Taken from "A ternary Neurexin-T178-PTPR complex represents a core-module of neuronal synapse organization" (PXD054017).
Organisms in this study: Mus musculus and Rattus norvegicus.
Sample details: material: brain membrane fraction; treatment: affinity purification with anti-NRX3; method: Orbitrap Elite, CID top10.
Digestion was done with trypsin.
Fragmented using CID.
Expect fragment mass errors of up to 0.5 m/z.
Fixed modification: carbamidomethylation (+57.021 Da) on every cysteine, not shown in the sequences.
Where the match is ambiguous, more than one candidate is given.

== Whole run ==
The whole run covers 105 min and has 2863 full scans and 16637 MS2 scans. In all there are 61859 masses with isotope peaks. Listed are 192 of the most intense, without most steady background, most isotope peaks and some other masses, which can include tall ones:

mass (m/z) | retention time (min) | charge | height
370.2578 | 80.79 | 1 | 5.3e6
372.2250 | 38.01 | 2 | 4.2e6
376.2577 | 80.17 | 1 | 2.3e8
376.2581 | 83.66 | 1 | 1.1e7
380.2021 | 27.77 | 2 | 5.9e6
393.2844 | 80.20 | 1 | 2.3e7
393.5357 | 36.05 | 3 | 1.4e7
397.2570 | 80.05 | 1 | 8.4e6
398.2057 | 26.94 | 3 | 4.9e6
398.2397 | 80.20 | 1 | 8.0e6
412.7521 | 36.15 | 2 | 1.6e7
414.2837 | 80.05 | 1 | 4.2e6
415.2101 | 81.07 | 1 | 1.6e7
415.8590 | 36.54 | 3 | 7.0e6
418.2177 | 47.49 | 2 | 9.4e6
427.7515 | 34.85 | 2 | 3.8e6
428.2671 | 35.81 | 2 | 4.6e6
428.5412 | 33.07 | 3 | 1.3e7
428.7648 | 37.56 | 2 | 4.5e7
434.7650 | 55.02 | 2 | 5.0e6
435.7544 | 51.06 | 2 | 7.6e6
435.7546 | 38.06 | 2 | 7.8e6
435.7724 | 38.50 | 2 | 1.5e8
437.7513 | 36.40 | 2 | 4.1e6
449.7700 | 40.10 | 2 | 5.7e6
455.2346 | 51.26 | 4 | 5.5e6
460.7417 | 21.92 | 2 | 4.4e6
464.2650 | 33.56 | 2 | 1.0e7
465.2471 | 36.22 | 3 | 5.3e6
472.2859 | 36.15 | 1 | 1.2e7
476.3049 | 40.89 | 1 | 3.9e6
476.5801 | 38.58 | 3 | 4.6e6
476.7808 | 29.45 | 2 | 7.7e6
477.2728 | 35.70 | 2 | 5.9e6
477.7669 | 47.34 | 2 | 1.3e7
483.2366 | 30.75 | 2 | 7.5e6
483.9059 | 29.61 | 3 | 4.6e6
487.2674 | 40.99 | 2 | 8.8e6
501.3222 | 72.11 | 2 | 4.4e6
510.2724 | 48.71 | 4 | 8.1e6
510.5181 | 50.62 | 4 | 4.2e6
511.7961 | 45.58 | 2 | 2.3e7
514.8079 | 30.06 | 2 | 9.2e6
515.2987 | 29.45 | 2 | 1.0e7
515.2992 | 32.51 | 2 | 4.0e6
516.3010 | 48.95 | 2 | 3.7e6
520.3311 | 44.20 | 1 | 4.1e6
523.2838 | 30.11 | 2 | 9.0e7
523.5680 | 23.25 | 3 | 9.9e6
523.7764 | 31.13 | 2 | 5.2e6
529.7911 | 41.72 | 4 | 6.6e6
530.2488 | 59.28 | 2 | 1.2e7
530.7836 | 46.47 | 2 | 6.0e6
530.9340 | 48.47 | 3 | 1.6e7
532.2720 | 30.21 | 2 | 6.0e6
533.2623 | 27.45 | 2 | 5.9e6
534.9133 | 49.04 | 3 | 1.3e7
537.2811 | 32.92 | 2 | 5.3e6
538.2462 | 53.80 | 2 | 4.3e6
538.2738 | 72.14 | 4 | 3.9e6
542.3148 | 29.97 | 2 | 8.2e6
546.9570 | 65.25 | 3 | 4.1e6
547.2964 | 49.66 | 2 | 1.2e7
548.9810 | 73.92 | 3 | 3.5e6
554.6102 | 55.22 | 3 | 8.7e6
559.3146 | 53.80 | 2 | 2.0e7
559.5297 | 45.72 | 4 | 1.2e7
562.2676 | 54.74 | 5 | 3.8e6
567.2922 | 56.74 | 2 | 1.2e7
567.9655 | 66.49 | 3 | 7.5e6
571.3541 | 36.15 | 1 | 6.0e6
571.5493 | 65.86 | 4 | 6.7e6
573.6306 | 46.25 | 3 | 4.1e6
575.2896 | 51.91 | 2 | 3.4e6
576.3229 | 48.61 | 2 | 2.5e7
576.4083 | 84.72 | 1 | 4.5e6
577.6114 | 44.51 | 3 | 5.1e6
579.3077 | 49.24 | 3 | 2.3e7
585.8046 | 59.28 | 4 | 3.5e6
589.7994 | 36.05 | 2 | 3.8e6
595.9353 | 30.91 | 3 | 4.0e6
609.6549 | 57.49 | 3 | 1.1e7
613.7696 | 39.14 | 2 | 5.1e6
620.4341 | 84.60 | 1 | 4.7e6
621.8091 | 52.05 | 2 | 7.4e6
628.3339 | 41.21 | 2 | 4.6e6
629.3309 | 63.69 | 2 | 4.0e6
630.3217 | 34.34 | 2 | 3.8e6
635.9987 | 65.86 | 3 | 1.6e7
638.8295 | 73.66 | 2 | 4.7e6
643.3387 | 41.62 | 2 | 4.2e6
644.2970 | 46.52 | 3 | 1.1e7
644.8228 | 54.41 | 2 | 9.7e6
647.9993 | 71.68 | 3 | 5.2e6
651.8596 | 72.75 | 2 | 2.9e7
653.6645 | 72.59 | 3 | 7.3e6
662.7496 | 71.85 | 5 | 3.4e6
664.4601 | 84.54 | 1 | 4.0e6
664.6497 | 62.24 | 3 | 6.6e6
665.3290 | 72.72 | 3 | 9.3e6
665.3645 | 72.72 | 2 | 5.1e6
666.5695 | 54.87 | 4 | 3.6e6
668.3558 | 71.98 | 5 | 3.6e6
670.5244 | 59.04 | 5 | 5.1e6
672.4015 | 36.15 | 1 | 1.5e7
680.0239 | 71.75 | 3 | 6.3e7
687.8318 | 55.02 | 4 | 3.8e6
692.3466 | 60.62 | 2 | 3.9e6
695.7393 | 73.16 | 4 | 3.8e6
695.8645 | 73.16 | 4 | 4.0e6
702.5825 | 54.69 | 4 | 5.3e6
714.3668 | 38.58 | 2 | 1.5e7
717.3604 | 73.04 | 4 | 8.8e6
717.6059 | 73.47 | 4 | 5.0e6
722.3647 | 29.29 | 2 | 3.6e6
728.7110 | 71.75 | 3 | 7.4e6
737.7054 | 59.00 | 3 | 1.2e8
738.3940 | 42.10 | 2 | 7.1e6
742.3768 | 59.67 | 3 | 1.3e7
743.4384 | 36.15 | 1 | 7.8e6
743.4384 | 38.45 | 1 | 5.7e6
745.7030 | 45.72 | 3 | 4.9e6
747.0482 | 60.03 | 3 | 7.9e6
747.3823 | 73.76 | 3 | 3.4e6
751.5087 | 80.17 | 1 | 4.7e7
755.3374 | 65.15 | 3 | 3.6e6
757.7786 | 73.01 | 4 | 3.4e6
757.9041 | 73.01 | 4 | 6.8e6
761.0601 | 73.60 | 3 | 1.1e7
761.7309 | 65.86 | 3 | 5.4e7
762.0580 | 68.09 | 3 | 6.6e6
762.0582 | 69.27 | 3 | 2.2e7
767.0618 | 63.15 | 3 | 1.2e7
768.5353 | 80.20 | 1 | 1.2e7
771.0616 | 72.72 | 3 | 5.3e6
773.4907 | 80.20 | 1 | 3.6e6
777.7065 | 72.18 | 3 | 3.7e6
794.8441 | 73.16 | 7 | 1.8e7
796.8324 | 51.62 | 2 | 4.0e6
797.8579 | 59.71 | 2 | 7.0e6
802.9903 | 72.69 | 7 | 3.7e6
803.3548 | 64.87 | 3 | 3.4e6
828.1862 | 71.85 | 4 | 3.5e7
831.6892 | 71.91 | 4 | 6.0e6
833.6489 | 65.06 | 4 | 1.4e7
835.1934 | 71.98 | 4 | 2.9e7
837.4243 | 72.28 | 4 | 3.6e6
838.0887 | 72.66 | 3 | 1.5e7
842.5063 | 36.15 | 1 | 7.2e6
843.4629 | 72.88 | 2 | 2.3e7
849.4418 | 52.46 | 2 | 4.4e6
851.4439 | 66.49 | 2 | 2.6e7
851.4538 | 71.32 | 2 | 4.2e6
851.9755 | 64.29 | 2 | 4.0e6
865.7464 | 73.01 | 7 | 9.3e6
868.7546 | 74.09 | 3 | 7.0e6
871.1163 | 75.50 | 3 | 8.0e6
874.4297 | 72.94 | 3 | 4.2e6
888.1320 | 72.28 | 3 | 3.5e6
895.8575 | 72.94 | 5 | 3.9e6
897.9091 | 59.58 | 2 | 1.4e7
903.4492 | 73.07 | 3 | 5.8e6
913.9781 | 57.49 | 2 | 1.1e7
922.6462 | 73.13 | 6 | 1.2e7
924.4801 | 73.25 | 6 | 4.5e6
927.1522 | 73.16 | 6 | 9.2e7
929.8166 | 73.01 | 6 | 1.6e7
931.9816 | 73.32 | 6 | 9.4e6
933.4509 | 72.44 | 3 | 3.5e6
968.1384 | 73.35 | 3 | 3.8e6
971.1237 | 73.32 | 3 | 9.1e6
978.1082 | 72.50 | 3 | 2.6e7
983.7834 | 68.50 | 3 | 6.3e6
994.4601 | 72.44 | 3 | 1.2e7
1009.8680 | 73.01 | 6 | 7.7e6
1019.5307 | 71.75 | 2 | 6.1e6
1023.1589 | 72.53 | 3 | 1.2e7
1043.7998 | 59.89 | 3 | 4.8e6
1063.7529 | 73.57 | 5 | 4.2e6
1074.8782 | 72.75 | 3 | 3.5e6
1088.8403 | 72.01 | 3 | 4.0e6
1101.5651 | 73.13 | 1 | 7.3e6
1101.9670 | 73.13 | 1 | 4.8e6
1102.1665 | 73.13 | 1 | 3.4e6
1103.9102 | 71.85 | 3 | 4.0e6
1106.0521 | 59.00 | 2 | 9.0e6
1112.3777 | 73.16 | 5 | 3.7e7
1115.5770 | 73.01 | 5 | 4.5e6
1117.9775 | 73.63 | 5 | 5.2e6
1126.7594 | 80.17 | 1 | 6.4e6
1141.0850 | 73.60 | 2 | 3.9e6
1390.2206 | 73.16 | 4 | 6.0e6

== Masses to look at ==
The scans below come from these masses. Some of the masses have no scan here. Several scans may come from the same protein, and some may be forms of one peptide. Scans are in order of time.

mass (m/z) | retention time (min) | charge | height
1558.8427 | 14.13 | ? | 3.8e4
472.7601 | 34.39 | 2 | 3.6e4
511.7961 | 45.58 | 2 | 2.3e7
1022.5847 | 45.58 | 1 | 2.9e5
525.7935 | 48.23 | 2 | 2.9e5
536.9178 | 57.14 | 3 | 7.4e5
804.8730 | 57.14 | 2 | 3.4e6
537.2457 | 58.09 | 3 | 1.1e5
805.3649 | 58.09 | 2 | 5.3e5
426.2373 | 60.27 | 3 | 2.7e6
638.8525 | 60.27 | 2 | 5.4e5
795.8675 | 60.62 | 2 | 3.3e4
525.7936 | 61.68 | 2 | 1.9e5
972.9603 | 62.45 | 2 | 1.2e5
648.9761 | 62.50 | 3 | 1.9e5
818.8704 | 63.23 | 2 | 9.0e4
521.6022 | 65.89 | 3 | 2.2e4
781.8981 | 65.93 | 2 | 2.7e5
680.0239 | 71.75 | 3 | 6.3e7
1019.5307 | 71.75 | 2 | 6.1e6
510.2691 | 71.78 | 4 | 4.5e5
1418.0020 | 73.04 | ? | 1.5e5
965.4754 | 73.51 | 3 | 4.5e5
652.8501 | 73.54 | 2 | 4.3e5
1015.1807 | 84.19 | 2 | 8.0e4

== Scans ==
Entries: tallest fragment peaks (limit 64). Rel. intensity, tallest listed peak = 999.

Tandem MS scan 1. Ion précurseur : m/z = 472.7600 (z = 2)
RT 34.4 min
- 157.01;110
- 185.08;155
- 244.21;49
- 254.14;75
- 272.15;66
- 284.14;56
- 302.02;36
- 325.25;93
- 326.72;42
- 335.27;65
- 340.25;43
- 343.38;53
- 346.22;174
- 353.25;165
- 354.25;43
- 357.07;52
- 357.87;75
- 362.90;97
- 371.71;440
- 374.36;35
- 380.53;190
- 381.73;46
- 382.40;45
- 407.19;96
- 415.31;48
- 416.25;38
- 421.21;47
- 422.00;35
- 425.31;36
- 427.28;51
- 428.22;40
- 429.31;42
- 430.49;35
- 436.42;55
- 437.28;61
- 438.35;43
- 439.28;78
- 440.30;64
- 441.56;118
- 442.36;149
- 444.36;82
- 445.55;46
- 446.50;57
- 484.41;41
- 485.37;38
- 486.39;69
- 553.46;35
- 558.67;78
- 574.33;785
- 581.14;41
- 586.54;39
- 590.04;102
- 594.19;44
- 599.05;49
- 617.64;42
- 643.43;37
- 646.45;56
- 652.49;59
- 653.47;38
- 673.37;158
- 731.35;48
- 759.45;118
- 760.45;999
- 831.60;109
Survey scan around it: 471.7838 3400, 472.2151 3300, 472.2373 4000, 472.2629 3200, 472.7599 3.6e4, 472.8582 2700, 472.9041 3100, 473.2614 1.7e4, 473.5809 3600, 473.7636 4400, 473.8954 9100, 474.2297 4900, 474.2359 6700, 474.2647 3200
Peptide matches:
1. LASVDLNGR, 99%
From: Neurexin-3 (Nrxn3, Q6P9K9) (or a close relative)
Annotated peaks:
760.45 → y7+
574.33 → y5+
371.71 → y7-H2O++
346.22 → y3+
353.25 → b4-H2O+
673.37 → y6+
185.08 → b2+
442.36 → y4-NH3+
831.60 → y8+
254.14 → b3-H2O+
486.39 → b5+
272.15 → b3+
244.21 → a3+
354.25 → b4-H2O+ 13C

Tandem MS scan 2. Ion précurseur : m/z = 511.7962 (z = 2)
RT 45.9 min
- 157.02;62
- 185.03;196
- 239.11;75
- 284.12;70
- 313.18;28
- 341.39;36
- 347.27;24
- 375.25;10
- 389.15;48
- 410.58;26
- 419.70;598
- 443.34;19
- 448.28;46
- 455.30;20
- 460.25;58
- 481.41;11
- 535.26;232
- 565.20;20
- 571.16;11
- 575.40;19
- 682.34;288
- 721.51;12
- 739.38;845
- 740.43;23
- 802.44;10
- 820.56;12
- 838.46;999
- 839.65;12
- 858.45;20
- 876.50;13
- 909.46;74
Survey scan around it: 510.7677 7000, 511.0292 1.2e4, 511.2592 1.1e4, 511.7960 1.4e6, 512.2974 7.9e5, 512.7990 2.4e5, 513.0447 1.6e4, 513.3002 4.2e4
Peptide matches:
1. LAVGFSTTVK, 99%
From: Neurexin-3 (Nrxn3, Q6P9K9)
Annotated peaks:
838.46 → y8+
739.38 → y7+
419.70 → y8++
682.34 → y6+
535.26 → y5+
185.03 → b2+
909.46 → y9+
284.12 → b3+
157.02 → a2+
460.25 → a5+
448.28 → y4+
341.39 → b4+
313.18 → a4+
347.27 → y3+
740.43 → y7+ 13C
858.45 → b9-H2O+
876.50 → b9+
839.65 → y8+ 13C

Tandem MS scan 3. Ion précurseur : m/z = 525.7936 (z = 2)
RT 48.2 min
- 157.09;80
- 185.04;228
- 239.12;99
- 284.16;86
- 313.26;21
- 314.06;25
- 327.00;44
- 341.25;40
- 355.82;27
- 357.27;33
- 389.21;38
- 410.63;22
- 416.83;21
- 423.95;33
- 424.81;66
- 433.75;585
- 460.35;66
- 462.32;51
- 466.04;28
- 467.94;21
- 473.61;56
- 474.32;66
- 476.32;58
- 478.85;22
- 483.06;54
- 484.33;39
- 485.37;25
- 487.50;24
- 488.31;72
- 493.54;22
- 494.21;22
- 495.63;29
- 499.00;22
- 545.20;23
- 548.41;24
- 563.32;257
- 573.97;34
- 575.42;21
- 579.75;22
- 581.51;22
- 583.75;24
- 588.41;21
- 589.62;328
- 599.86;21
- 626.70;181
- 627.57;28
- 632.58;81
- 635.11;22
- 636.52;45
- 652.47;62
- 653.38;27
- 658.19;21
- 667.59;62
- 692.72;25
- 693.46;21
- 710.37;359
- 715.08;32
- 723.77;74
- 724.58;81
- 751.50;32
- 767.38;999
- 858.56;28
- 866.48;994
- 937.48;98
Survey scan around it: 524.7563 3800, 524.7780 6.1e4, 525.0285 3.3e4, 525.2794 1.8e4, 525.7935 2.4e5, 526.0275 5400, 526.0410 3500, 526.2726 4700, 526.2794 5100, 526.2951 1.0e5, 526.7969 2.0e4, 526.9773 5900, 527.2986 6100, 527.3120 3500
Compared with scan 2, the neutral mass is about 27.99 Da heavier. The peaks in common include scan 2's b2+, b3+ and b4+. Moved by the same mass: scan 2's y4+ to 476.32, y5+ to 563.32, y6+ to 710.37, y7+ to 767.38, y8+ to 866.48.
Peptide matches:
1. LAVGFSTT[Formyl]VK, 75%
2. LAVGFST[Formyl]TVK, 10%
The fragments leave the site open.
From: Neurexin-3 (Nrxn3, Q6P9K9)
Annotated peaks under the best match:
767.38 → y7+
866.48 → y8+
433.75 → y8++
710.37 → y6+
563.32 → y5+
185.04 → b2+
937.48 → y9+
284.16 → b3+
157.09 → a2+
488.31 → b5+
476.32 → y4+
341.25 → b4+
357.27 → y3-H2O+
545.20 → y5-H2O+
575.42 → b6+
313.26 → a4+

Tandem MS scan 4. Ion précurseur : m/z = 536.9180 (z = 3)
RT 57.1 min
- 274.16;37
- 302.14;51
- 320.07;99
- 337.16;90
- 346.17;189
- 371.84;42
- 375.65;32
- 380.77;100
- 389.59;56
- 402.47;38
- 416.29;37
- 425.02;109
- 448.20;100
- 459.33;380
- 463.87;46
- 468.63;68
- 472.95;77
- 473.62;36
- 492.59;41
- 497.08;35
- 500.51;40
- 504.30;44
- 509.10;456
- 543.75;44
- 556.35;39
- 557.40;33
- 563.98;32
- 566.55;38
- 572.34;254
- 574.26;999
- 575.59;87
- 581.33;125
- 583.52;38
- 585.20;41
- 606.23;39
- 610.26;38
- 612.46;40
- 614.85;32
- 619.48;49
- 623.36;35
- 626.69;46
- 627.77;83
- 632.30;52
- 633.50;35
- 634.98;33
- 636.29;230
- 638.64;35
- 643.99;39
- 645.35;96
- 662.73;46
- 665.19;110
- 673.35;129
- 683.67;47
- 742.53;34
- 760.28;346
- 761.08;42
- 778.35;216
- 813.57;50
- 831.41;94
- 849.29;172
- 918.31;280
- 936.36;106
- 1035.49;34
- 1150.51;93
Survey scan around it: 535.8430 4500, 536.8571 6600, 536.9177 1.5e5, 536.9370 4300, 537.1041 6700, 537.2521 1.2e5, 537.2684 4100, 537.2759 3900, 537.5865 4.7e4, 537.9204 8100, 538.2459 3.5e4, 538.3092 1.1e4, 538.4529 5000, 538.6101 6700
Compared with scan 1, this peptide measures about 664.23 Da heavier. The peaks in common include that scan's y3+, y5+, y6+ and y8+. Moved by the same mass: that scan's b2+ to 849.29 (b8+ here), b3+ to 936.36 (b9+ here), b5+ to 1150.51 (b11+ here).
Peptide matches:
1. DGFQGCLASVDLNGR, 99%
From: Neurexin-3 (Nrxn3, Q6P9K9) (or a close relative)
Annotated peaks:
574.26 → y5+
509.10 → b10-H2O++
459.33 → y4+
760.28 → y7+ or b7-H2O+
918.31 → b9-H2O+
572.34 → y11-H2O++
636.29 → y12-H2O++
778.35 → b7+
346.17 → y3+
849.29 → b8+
673.35 → y6+
581.33 → y11++
665.19 → b6+
425.02 → b8++
936.36 → b9+
448.20 → b4+
380.77 → y7++ or b7-H2O++
320.07 → b3+
645.35 → y12++
831.41 → y8+
1150.51 → b11+
337.16 → y6++
575.59 → b11++
472.95 → y9++
468.63 → b9++
632.30 → b12++
302.14 → b3-H2O+
556.35 → y5-H2O+
1035.49 → b10+

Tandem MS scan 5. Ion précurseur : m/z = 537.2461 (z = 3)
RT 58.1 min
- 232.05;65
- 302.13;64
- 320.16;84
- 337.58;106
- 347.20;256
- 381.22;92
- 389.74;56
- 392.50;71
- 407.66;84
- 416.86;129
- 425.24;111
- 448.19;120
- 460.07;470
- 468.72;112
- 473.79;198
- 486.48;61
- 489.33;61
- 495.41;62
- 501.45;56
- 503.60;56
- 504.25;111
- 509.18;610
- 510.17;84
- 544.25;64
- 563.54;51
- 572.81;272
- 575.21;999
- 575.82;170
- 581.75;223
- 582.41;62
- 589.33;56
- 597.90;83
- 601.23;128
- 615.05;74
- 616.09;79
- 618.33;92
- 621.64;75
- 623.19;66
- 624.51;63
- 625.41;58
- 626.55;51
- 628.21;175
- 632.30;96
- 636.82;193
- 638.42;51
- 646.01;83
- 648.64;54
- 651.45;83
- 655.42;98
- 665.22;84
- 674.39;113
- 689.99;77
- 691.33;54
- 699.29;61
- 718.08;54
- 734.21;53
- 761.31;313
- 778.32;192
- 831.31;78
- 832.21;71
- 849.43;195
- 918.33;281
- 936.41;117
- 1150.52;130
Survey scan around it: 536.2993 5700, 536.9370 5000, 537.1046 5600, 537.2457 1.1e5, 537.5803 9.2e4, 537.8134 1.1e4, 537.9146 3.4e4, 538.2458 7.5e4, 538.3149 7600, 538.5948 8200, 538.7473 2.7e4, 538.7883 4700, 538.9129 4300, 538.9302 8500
Compared with scan 4, the neutral mass is about 0.98 Da heavier. Recurring here: scan 4's b8+, b8++, b9+, b9++, b11+, b11++, b12++ and y11++.
Peptide matches:
1. DGFQGCLASVDLN[Deamidated]GR, 98%
From: Neurexin-3 (Nrxn3, Q6P9K9) (or a close relative)
Annotated peaks:
575.21 → y5+
509.18 → b10-H2O++
460.07 → y4+ or b9-H2O++
761.31 → y7+
572.81 → y11-H2O++
347.20 → y3+
581.75 → y11++
849.43 → b8+
636.82 → y12-H2O++
778.32 → b7+
575.82 → b11++
1150.52 → b11+
416.86 → y8++
448.19 → b4+
936.41 → b9+
674.39 → y6+
468.72 → b9++
425.24 → b8++
632.30 → b12++
381.22 → y7++
665.22 → b6+
320.16 → b3+
646.01 → y12++
831.31 → b8-H2O+
689.99 → b13++
232.05 → y2+
544.25 → y10-H2O++
302.13 → b3-H2O+
389.74 → b7++

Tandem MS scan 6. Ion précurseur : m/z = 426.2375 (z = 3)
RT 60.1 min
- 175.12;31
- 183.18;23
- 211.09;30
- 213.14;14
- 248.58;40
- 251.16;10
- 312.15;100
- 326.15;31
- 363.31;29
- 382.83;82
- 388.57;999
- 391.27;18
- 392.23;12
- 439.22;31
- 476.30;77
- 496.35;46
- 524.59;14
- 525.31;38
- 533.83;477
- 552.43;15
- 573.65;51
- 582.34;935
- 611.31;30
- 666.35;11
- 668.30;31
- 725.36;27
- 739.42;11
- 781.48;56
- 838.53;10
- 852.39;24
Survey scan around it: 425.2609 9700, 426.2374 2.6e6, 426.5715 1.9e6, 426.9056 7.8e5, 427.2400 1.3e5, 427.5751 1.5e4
Peptide matches:
1. LPDLINDALHR, 99%
From: Neurexin-3 (Nrxn3, Q6P9K9)
Annotated peaks:
388.57 → y10+++
582.34 → y10++
533.83 → y9++
312.15 → y2+
476.30 → y8++
781.48 → b7+
496.35 → y4+
248.58 → y4++
326.15 → b3+
439.22 → b4+
175.12 → y1+
211.09 → b2+
611.31 → y5+
363.31 → y6++
725.36 → y6+
852.39 → b8+
183.18 → a2+
666.35 → b6+
838.53 → y7+

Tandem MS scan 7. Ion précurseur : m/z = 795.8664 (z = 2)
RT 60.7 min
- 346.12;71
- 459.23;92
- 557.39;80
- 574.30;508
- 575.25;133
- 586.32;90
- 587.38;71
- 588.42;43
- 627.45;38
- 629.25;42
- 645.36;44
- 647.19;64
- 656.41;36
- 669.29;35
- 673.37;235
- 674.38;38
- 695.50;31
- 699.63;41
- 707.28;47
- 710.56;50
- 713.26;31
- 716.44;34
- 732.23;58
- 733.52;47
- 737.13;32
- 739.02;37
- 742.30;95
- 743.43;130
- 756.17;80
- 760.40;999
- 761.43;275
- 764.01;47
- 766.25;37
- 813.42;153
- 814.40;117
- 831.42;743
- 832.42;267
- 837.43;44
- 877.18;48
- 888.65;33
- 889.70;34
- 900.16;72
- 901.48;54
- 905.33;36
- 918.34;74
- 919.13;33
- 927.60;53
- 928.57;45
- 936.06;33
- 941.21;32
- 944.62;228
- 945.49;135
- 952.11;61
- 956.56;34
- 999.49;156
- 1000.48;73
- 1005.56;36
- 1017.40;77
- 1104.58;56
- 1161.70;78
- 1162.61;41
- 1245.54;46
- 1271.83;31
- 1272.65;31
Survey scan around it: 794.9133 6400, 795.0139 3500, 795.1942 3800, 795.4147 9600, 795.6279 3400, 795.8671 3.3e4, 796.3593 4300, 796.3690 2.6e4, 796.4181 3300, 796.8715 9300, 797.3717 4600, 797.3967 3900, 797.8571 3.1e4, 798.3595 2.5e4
Relative to scan 4, the neutral mass is about 18.01 Da lighter. Recurring here: scan 4's y3+, y4+, y5+, y6+, y8+ and y12++. Shifted by that mass: that scan's b6+ to 647.19, b9+ to 918.34, b10+ to 1017.40.
Peptide matches:
1. D[Dehydrated]GFQGCLASVDLNGR, 85%
From: Neurexin-3 (Nrxn3, Q6P9K9) (or a close relative)
Annotated peaks:
760.40 → y7+
831.42 → y8+
574.30 → y5+
761.43 → y7+ 13C
832.42 → y8+ 13C
673.37 → y6+
944.62 → y9+
999.49 → b10-H2O+
813.42 → y8-H2O+ or b8-H2O+
945.49 → y9+ 13C
575.25 → y5+ 13C
743.43 → y7-NH3+ or b7-NH3+
742.30 → b7-H2O+
459.23 → y4+
1161.70 → y11+
1017.40 → b10+
918.34 → b9+
346.12 → y3+
647.19 → b6+
1104.58 → y10+
1245.54 → b12+
645.36 → y12++
629.25 → b6-H2O+
1162.61 → y11+ 13C
674.38 → y6+ 13C
656.41 → y6-NH3+

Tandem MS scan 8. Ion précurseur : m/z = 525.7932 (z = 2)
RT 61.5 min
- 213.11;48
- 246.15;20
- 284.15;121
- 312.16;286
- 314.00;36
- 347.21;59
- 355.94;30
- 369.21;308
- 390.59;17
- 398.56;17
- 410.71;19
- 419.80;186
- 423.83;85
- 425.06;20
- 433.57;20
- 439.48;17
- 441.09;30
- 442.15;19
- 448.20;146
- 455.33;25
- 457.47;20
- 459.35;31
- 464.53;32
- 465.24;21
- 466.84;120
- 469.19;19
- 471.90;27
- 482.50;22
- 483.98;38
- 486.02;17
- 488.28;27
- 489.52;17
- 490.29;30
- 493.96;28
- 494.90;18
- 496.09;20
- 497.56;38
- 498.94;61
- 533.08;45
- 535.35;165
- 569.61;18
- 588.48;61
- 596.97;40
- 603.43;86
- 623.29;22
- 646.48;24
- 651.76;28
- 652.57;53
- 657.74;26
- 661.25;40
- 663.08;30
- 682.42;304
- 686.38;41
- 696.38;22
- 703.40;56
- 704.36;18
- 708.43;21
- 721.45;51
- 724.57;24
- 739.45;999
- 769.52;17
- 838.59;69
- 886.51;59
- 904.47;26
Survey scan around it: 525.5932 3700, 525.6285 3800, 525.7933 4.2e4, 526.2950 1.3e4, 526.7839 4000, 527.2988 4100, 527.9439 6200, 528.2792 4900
Relative to scan 2, this peptide measures about 27.99 Da heavier. Shared peaks include that scan's y3+, y4+, y5+, y6+, y7+ and y8++. Shifted by that mass: scan 2's b2+ to 213.11, b3+ to 312.16, b4+ to 369.21, b9+ to 904.47.
Peptide matches:
1. [Formyl]-LAVGFSTTVK, 85%
From: Neurexin-3 (Nrxn3, Q6P9K9)
Annotated peaks:
739.45 → y7+
369.21 → b4+
682.42 → y6+
312.16 → b3+
419.80 → y8++
535.35 → y5+
448.20 → y4+
284.15 → a3+
603.43 → b6+
347.21 → y3+
886.51 → b9-H2O+
721.45 → y7-H2O+
213.11 → b2+
686.38 → b7-H2O+
488.28 → a5+
904.47 → b9+
246.15 → y2+

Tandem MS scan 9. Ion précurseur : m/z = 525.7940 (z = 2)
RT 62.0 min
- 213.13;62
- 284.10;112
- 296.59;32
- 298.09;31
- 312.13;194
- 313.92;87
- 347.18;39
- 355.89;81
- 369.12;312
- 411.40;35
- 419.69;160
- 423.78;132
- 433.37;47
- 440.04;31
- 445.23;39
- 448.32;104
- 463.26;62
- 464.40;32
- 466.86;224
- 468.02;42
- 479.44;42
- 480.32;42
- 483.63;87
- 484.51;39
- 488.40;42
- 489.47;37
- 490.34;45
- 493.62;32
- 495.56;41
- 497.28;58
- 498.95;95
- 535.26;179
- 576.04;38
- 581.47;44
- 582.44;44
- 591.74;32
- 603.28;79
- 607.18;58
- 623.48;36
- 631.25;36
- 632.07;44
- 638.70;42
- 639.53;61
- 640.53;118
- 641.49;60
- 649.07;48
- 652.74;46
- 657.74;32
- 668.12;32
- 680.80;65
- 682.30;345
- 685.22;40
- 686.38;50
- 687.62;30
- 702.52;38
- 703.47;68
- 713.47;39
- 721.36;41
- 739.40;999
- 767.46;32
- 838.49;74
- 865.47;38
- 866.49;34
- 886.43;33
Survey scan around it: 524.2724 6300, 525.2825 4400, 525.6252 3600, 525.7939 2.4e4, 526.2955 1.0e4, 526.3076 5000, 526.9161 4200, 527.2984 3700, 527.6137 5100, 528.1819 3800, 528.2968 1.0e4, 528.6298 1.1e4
The same precursor as scan 8. Shared peaks include scan 8's b4+, b6+, y3+, y4+, y5+, y6+, y7+ and y8++.
Peptide matches:
1. [Formyl]-LAVGFSTTVK, 85%
From: Neurexin-3 (Nrxn3, Q6P9K9)
Annotated peaks:
739.40 → y7+
682.30 → y6+
369.12 → b4+
312.13 → b3+
535.26 → y5+
419.69 → y8++
284.10 → a3+
448.32 → y4+
603.28 → b6+
838.49 → y8+
213.13 → b2+
686.38 → b7-H2O+
721.36 → y7-H2O+
347.18 → y3+
886.43 → b9-H2O+

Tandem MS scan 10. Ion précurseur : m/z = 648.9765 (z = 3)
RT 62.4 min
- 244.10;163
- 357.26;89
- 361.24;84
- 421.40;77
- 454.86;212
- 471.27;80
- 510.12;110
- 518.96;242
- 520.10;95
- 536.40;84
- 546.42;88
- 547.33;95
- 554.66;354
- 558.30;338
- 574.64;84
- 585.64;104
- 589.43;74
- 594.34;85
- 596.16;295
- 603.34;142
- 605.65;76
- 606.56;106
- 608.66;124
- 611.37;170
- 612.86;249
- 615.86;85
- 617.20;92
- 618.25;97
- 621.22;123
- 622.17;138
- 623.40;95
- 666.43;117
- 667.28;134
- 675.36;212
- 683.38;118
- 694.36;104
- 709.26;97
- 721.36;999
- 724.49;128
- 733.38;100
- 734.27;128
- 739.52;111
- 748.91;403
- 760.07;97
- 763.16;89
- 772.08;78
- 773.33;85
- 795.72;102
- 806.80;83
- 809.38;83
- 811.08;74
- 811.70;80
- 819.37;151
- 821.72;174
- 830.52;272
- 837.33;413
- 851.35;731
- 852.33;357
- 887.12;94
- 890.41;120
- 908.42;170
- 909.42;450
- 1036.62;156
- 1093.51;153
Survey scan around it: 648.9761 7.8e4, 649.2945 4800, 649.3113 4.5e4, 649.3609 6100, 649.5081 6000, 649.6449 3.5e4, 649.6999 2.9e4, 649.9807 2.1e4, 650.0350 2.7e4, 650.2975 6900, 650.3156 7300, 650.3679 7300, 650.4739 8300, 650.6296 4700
Peptide matches:
1. GDLYM[Oxidation]AGLAQGMYSNLPK, 99%
From: Neurexin-3 (Nrxn3, Q6P9K9)
Annotated peaks:
721.36 → y6+
851.35 → b16++
909.42 → y8+
837.33 → b8+
748.91 → y14++
554.66 → y10++
558.30 → y5+
596.16 → b5+
830.52 → y15++
612.86 → b12++
518.96 → b10++
675.36 → y13++
454.86 → b9++
611.37 → y11++
908.42 → b9+
244.10 → y2+
1093.51 → b11+
819.37 → b8-H2O+
667.28 → b6+
890.41 → b9-H2O+
694.36 → b13++
547.33 → b11++
887.12 → y16++
357.26 → y3+
361.24 → y6++
809.38 → a8+
471.27 → y4+

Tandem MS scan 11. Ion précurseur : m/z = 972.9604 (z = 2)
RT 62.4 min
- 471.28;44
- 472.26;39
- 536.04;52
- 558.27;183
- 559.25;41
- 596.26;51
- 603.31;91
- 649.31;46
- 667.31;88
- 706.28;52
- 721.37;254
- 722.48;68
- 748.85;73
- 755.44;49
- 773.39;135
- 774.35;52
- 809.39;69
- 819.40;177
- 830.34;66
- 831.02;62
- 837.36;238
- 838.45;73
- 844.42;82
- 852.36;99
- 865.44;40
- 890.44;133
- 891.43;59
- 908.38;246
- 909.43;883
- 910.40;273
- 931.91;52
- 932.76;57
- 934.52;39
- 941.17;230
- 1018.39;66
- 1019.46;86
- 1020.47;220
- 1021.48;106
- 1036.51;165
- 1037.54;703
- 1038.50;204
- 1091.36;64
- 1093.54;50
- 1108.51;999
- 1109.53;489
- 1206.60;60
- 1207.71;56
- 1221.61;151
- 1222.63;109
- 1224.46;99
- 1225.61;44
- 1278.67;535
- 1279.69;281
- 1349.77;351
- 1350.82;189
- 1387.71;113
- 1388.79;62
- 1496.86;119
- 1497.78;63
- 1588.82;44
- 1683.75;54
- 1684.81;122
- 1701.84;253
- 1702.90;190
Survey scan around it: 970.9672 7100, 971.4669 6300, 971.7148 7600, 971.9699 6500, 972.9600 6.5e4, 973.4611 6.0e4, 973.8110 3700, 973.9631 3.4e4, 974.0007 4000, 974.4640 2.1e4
Same neutral mass as scan 10, at another charge and at about the same time. The peaks in common include scan 10's b9+, b11+, y4+, y5+, y6+, y8+, y14++ and y15++.
Peptide matches:
1. GDLYM[Oxidation]AGLAQGMYSNLPK, 99%
From: Neurexin-3 (Nrxn3, Q6P9K9)
Annotated peaks:
1108.51 → y10+
909.43 → y8+
1037.54 → y9+
1278.67 → y12+
1109.53 → y10+ 13C
1349.77 → y13+
1279.69 → y12+ 13C
910.40 → y8+ 13C
721.37 → y6+
1701.84 → b16+
908.38 → b9+
837.36 → b8+
1020.47 → y9-NH3+
1038.50 → y9+ 13C
1702.90 → b16+ 13C
1350.82 → y13+ 13C
558.27 → y5+
819.40 → b8-H2O+
1036.51 → b10+
1221.61 → y11+
890.44 → b9-H2O+
1684.81 → b16-NH3+
1496.86 → y14+
1387.71 → b13+
1222.63 → y11+ 13C
1021.48 → y9-NH3+ 13C
852.36 → y7+
1224.46 → b12+
667.31 → b6+
1019.46 → b10-NH3+ or y9-H2O+
838.45 → b8+ 13C
748.85 → y14++
809.39 → a8+
722.48 → y6+ 13C
1018.39 → b10-H2O+
830.34 → y15++
1497.78 → y14+ 13C
1388.79 → b13+ 13C
1206.60 → b12-H2O+
1207.71 → b12-H2O+ 13C
1683.75 → b16-H2O+
706.28 → b7-H2O+
596.26 → b5+
1093.54 → b11+
649.31 → b6-H2O+
1588.82 → b15+
471.28 → y4+
1225.61 → b12+ 13C
559.25 → y5+ 13C

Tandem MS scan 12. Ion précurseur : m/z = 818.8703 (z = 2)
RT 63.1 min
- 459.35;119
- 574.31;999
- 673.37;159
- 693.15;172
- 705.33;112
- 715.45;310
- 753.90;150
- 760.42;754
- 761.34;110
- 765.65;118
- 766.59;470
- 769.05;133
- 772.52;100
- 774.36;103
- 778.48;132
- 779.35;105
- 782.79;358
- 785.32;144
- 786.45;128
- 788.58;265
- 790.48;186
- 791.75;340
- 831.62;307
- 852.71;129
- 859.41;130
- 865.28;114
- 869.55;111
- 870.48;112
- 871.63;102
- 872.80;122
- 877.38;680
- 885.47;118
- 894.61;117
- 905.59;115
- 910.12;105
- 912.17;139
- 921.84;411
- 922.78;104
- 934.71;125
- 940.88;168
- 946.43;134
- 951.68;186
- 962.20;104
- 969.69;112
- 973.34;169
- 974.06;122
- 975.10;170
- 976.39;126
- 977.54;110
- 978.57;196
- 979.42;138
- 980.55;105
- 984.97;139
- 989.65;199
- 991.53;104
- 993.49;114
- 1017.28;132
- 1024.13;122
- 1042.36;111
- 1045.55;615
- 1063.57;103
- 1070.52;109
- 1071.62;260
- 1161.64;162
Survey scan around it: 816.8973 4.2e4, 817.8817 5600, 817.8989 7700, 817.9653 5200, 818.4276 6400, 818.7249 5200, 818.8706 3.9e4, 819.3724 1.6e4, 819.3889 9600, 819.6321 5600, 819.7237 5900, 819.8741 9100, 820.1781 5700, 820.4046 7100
Relative to scan 4, the neutral mass is about 27.99 Da heavier. The peaks in common include that scan's y4+, y5+, y6+ and y8+. Moved by the same mass: scan 4's b6+ to 693.15, b8+ to 877.38, b10+ to 1063.57.
Peptide matches:
1. [Formyl]-DGFQGCLASVDLNGR, 65%
From: Neurexin-3 (Nrxn3, Q6P9K9) (or a close relative), if the peptide is right
Annotated peaks:
574.31 → y5+
760.42 → y7+
877.38 → b8+
1045.55 → b10-H2O+
831.62 → y8+
693.15 → b6+
1161.64 → y11+
673.37 → y6+
946.43 → b9-H2O+
859.41 → b8-H2O+
459.35 → y4+
761.34 → y7+ 13C
1063.57 → b10+

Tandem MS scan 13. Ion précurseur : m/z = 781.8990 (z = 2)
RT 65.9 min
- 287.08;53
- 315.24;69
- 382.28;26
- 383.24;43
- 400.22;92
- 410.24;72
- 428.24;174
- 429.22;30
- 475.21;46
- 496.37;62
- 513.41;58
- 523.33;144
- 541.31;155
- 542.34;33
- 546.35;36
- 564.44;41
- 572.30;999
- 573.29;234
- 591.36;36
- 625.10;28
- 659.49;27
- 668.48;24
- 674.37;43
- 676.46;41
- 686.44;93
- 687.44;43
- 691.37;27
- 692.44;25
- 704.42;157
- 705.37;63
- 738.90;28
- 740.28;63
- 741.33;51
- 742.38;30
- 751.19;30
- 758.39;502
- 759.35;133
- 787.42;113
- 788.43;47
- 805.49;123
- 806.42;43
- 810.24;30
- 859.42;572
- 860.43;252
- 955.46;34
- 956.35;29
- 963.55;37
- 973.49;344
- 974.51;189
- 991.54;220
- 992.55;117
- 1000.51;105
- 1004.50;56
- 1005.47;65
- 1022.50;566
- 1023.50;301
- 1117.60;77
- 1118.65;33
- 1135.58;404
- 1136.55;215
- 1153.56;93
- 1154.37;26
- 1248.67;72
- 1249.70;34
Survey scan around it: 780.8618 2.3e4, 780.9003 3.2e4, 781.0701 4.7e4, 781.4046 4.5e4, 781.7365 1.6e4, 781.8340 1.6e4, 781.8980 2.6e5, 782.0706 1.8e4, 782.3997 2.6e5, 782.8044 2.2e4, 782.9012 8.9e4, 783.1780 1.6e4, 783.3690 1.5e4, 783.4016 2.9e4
Peptide matches:
1. SGGLILYTWPANDR, 99%
From: Neurexin-3 (Nrxn3, Q6P9K9)
Annotated peaks:
572.30 → y5+
859.42 → y7+
1022.50 → y8+
758.39 → y6+
1135.58 → y9+
973.49 → b9-H2O+
1023.50 → y8+ 13C
860.43 → y7+ 13C
573.29 → y5+ 13C
991.54 → b9+
1136.55 → y9+ 13C
974.51 → b9-H2O+ 13C
428.24 → b5+
704.42 → b7+
541.31 → b6+
523.33 → b6-H2O+
759.35 → y6+ 13C
805.49 → b8+
992.55 → b9+ 13C
787.42 → b8-H2O+
686.44 → b7-H2O+
400.22 → a5+
1117.60 → y9-H2O+
1248.67 → y10+
410.24 → b5-H2O+
315.24 → b4+
1005.47 → y8-NH3+
705.37 → b7+ 13C
740.28 → y6-H2O+
513.41 → a6+
1004.50 → y8-H2O+
788.43 → b8-H2O+ 13C
475.21 → y4+
806.42 → b8+ 13C
687.44 → b7-H2O+ 13C
676.46 → a7+
963.55 → a9+
1249.70 → y10+ 13C
1118.65 → y9-H2O+ 13C
542.34 → b6+ 13C
429.22 → b5+ 13C

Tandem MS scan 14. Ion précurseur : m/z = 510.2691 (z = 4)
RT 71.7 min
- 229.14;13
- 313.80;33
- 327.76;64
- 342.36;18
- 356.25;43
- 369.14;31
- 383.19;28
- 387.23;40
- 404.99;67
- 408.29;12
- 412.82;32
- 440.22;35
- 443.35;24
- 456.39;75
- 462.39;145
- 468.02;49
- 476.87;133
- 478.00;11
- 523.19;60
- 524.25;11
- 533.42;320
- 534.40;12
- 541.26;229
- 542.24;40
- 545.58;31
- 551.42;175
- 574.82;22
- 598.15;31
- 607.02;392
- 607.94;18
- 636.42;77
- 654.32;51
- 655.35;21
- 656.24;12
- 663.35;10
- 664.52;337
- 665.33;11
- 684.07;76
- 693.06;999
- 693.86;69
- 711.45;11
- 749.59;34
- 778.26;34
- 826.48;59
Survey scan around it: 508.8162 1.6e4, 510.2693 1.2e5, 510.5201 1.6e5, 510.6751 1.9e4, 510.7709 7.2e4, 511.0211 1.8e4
Peptide matches:
1. IDSAPGLGDFLQLHIEQGK, 99%
From: Neurexin-3 (Nrxn3, Q6P9K9)
Annotated peaks:
693.06 → y12++
607.02 → y10++
664.52 → y11++ or b13++
533.42 → y9++
541.26 → b6+
551.42 → y15+++
462.39 → y12+++
476.87 → y8++
523.19 → b6-H2O+
654.32 → b7+
387.23 → b4+
542.24 → b6+ 13C
749.59 → y13++
412.82 → y7++
369.14 → b4-H2O+
655.35 → b7+ 13C
524.25 → b6-H2O+ 13C

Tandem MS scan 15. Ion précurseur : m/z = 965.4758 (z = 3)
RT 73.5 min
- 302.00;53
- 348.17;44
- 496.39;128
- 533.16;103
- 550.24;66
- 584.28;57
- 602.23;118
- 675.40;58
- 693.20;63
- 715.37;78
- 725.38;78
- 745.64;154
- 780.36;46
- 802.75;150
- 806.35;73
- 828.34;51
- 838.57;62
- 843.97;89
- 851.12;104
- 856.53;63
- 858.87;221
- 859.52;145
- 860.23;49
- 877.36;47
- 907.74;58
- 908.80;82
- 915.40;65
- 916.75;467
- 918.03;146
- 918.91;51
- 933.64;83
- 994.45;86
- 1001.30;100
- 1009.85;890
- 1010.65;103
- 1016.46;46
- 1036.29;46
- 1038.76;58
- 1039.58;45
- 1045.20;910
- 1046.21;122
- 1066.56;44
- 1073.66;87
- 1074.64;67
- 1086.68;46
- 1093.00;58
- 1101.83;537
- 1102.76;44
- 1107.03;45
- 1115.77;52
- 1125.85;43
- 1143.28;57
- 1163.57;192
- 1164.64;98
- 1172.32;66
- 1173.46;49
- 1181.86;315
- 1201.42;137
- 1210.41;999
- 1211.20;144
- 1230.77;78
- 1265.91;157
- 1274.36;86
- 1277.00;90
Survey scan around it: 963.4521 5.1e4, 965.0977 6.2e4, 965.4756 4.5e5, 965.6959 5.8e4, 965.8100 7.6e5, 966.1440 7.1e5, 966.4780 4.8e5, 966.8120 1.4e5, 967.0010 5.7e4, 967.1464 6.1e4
Against scan 6, this peptide measures about 1617.71 Da heavier. Recurring here: scan 6's y4+, y6+ and y7+.
Peptide matches:
1. [Formyl]-DGFQGCLASVDLNGRLPDLINDALHR, 85%
From: Neurexin-3 (Nrxn3, Q6P9K9)
Annotated peaks:
1210.41 → y22++
1045.20 → y19++
1009.85 → y18++
1101.83 → y20++
916.75 → y16++
1181.86 → y21++
858.87 → y15++
1163.57 → y10+
745.64 → y13++
802.75 → y14++
918.03 → y25+++
496.39 → y4+
533.16 → b5+
1164.64 → y10+ 13C
1274.36 → y23++
933.64 → y8-H2O+
725.38 → y6+
806.35 → b7+
693.20 → b6+
838.57 → y7+
877.36 → b8+
1066.56 → y9+
348.17 → b3+

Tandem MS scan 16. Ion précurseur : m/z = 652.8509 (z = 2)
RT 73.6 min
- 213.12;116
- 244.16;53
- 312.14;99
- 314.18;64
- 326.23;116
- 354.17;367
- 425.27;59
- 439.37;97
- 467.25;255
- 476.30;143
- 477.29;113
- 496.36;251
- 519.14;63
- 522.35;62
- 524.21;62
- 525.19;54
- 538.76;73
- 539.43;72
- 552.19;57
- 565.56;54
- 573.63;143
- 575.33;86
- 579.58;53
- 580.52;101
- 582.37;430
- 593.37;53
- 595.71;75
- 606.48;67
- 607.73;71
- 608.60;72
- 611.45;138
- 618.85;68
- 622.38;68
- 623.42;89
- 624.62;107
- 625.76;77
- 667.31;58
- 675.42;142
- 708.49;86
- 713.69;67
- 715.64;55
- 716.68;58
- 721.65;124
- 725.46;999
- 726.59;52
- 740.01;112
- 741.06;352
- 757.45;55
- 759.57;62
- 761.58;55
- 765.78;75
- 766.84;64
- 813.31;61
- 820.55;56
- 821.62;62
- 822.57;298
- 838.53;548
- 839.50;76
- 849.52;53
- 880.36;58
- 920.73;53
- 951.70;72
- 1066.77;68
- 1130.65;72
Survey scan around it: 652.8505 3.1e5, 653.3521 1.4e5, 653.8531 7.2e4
Relative to scan 6, this peptide measures about 28.00 Da heavier. Recurring here: scan 6's y2+, y4+, y5+, y6+, y7+, y8++ and y10++. Moved by the same mass: scan 6's b3+ to 354.17, b4+ to 467.25, b8+ to 880.36.
Peptide matches:
1. [Formyl]-LPDLINDALHR, 90%
From: Neurexin-3 (Nrxn3, Q6P9K9)
Annotated peaks:
725.46 → y6+
838.53 → y7+
582.37 → y10++
354.17 → b3+
467.25 → b4+
496.36 → y4+
476.30 → y8++
573.63 → y10-H2O++
611.45 → y5+
326.23 → a3+
580.52 → b5+
312.14 → y2+
439.37 → a4+
708.49 → y6-NH3+
839.50 → y7+ 13C
951.70 → y8+
1130.65 → b10+
1066.77 → y9+
425.27 → y3+
880.36 → b8+
820.55 → y7-H2O+
593.37 → y5-H2O+
726.59 → y6+ 13C

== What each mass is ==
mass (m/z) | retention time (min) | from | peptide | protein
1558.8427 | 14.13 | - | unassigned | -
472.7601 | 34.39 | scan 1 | LASVDLNGR | Nrxn3 (or a close relative)
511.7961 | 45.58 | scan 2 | LAVGFSTTVK | Nrxn3
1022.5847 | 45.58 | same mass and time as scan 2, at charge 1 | LAVGFSTTVK | Nrxn3
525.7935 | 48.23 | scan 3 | LAVGFSTT[Formyl]VK (site uncertain) | Nrxn3
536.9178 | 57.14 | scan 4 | DGFQGCLASVDLNGR | Nrxn3 (or a close relative)
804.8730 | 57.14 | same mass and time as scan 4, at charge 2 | DGFQGCLASVDLNGR | Nrxn3 (or a close relative)
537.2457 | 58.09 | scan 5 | DGFQGCLASVDLN[Deamidated]GR | Nrxn3 (or a close relative)
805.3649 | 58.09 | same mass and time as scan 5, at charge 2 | DGFQGCLASVDLN[Deamidated]GR | Nrxn3 (or a close relative)
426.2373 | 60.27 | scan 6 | LPDLINDALHR | Nrxn3
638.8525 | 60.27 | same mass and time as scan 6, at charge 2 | LPDLINDALHR | Nrxn3
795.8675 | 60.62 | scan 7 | D[Dehydrated]GFQGCLASVDLNGR | Nrxn3 (or a close relative)
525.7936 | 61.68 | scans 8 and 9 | [Formyl]-LAVGFSTTVK | Nrxn3
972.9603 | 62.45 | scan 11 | GDLYM[Oxidation]AGLAQGMYSNLPK | Nrxn3
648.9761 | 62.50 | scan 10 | GDLYM[Oxidation]AGLAQGMYSNLPK | Nrxn3
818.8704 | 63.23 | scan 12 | [Formyl]-DGFQGCLASVDLNGR (uncertain) | Nrxn3 (or a close relative), if the peptide is right
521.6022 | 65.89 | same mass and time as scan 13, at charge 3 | SGGLILYTWPANDR | Nrxn3
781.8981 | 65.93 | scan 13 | SGGLILYTWPANDR | Nrxn3
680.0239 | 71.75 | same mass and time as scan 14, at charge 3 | IDSAPGLGDFLQLHIEQGK | Nrxn3
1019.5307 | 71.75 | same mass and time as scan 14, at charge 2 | IDSAPGLGDFLQLHIEQGK | Nrxn3
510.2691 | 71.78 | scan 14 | IDSAPGLGDFLQLHIEQGK | Nrxn3
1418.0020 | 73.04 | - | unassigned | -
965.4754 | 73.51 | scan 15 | [Formyl]-DGFQGCLASVDLNGRLPDLINDALHR | Nrxn3
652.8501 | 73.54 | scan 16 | [Formyl]-LPDLINDALHR | Nrxn3
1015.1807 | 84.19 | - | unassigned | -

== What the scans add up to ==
- Scans 1, 2, 3, 4, 5, 6, 7, 8, 9, 10, 11, 13, 14, 15 and 16: 8 peptides of Neurexin-3 (Nrxn3, Q6P9K9). These scans cover residues 990-1007, 1013-1038, 1097-1110, 1118-1127 and 1134-1152 of its 1571 residues. 2 of the peptides could also come from a close relative. Scan 12 may belong here too.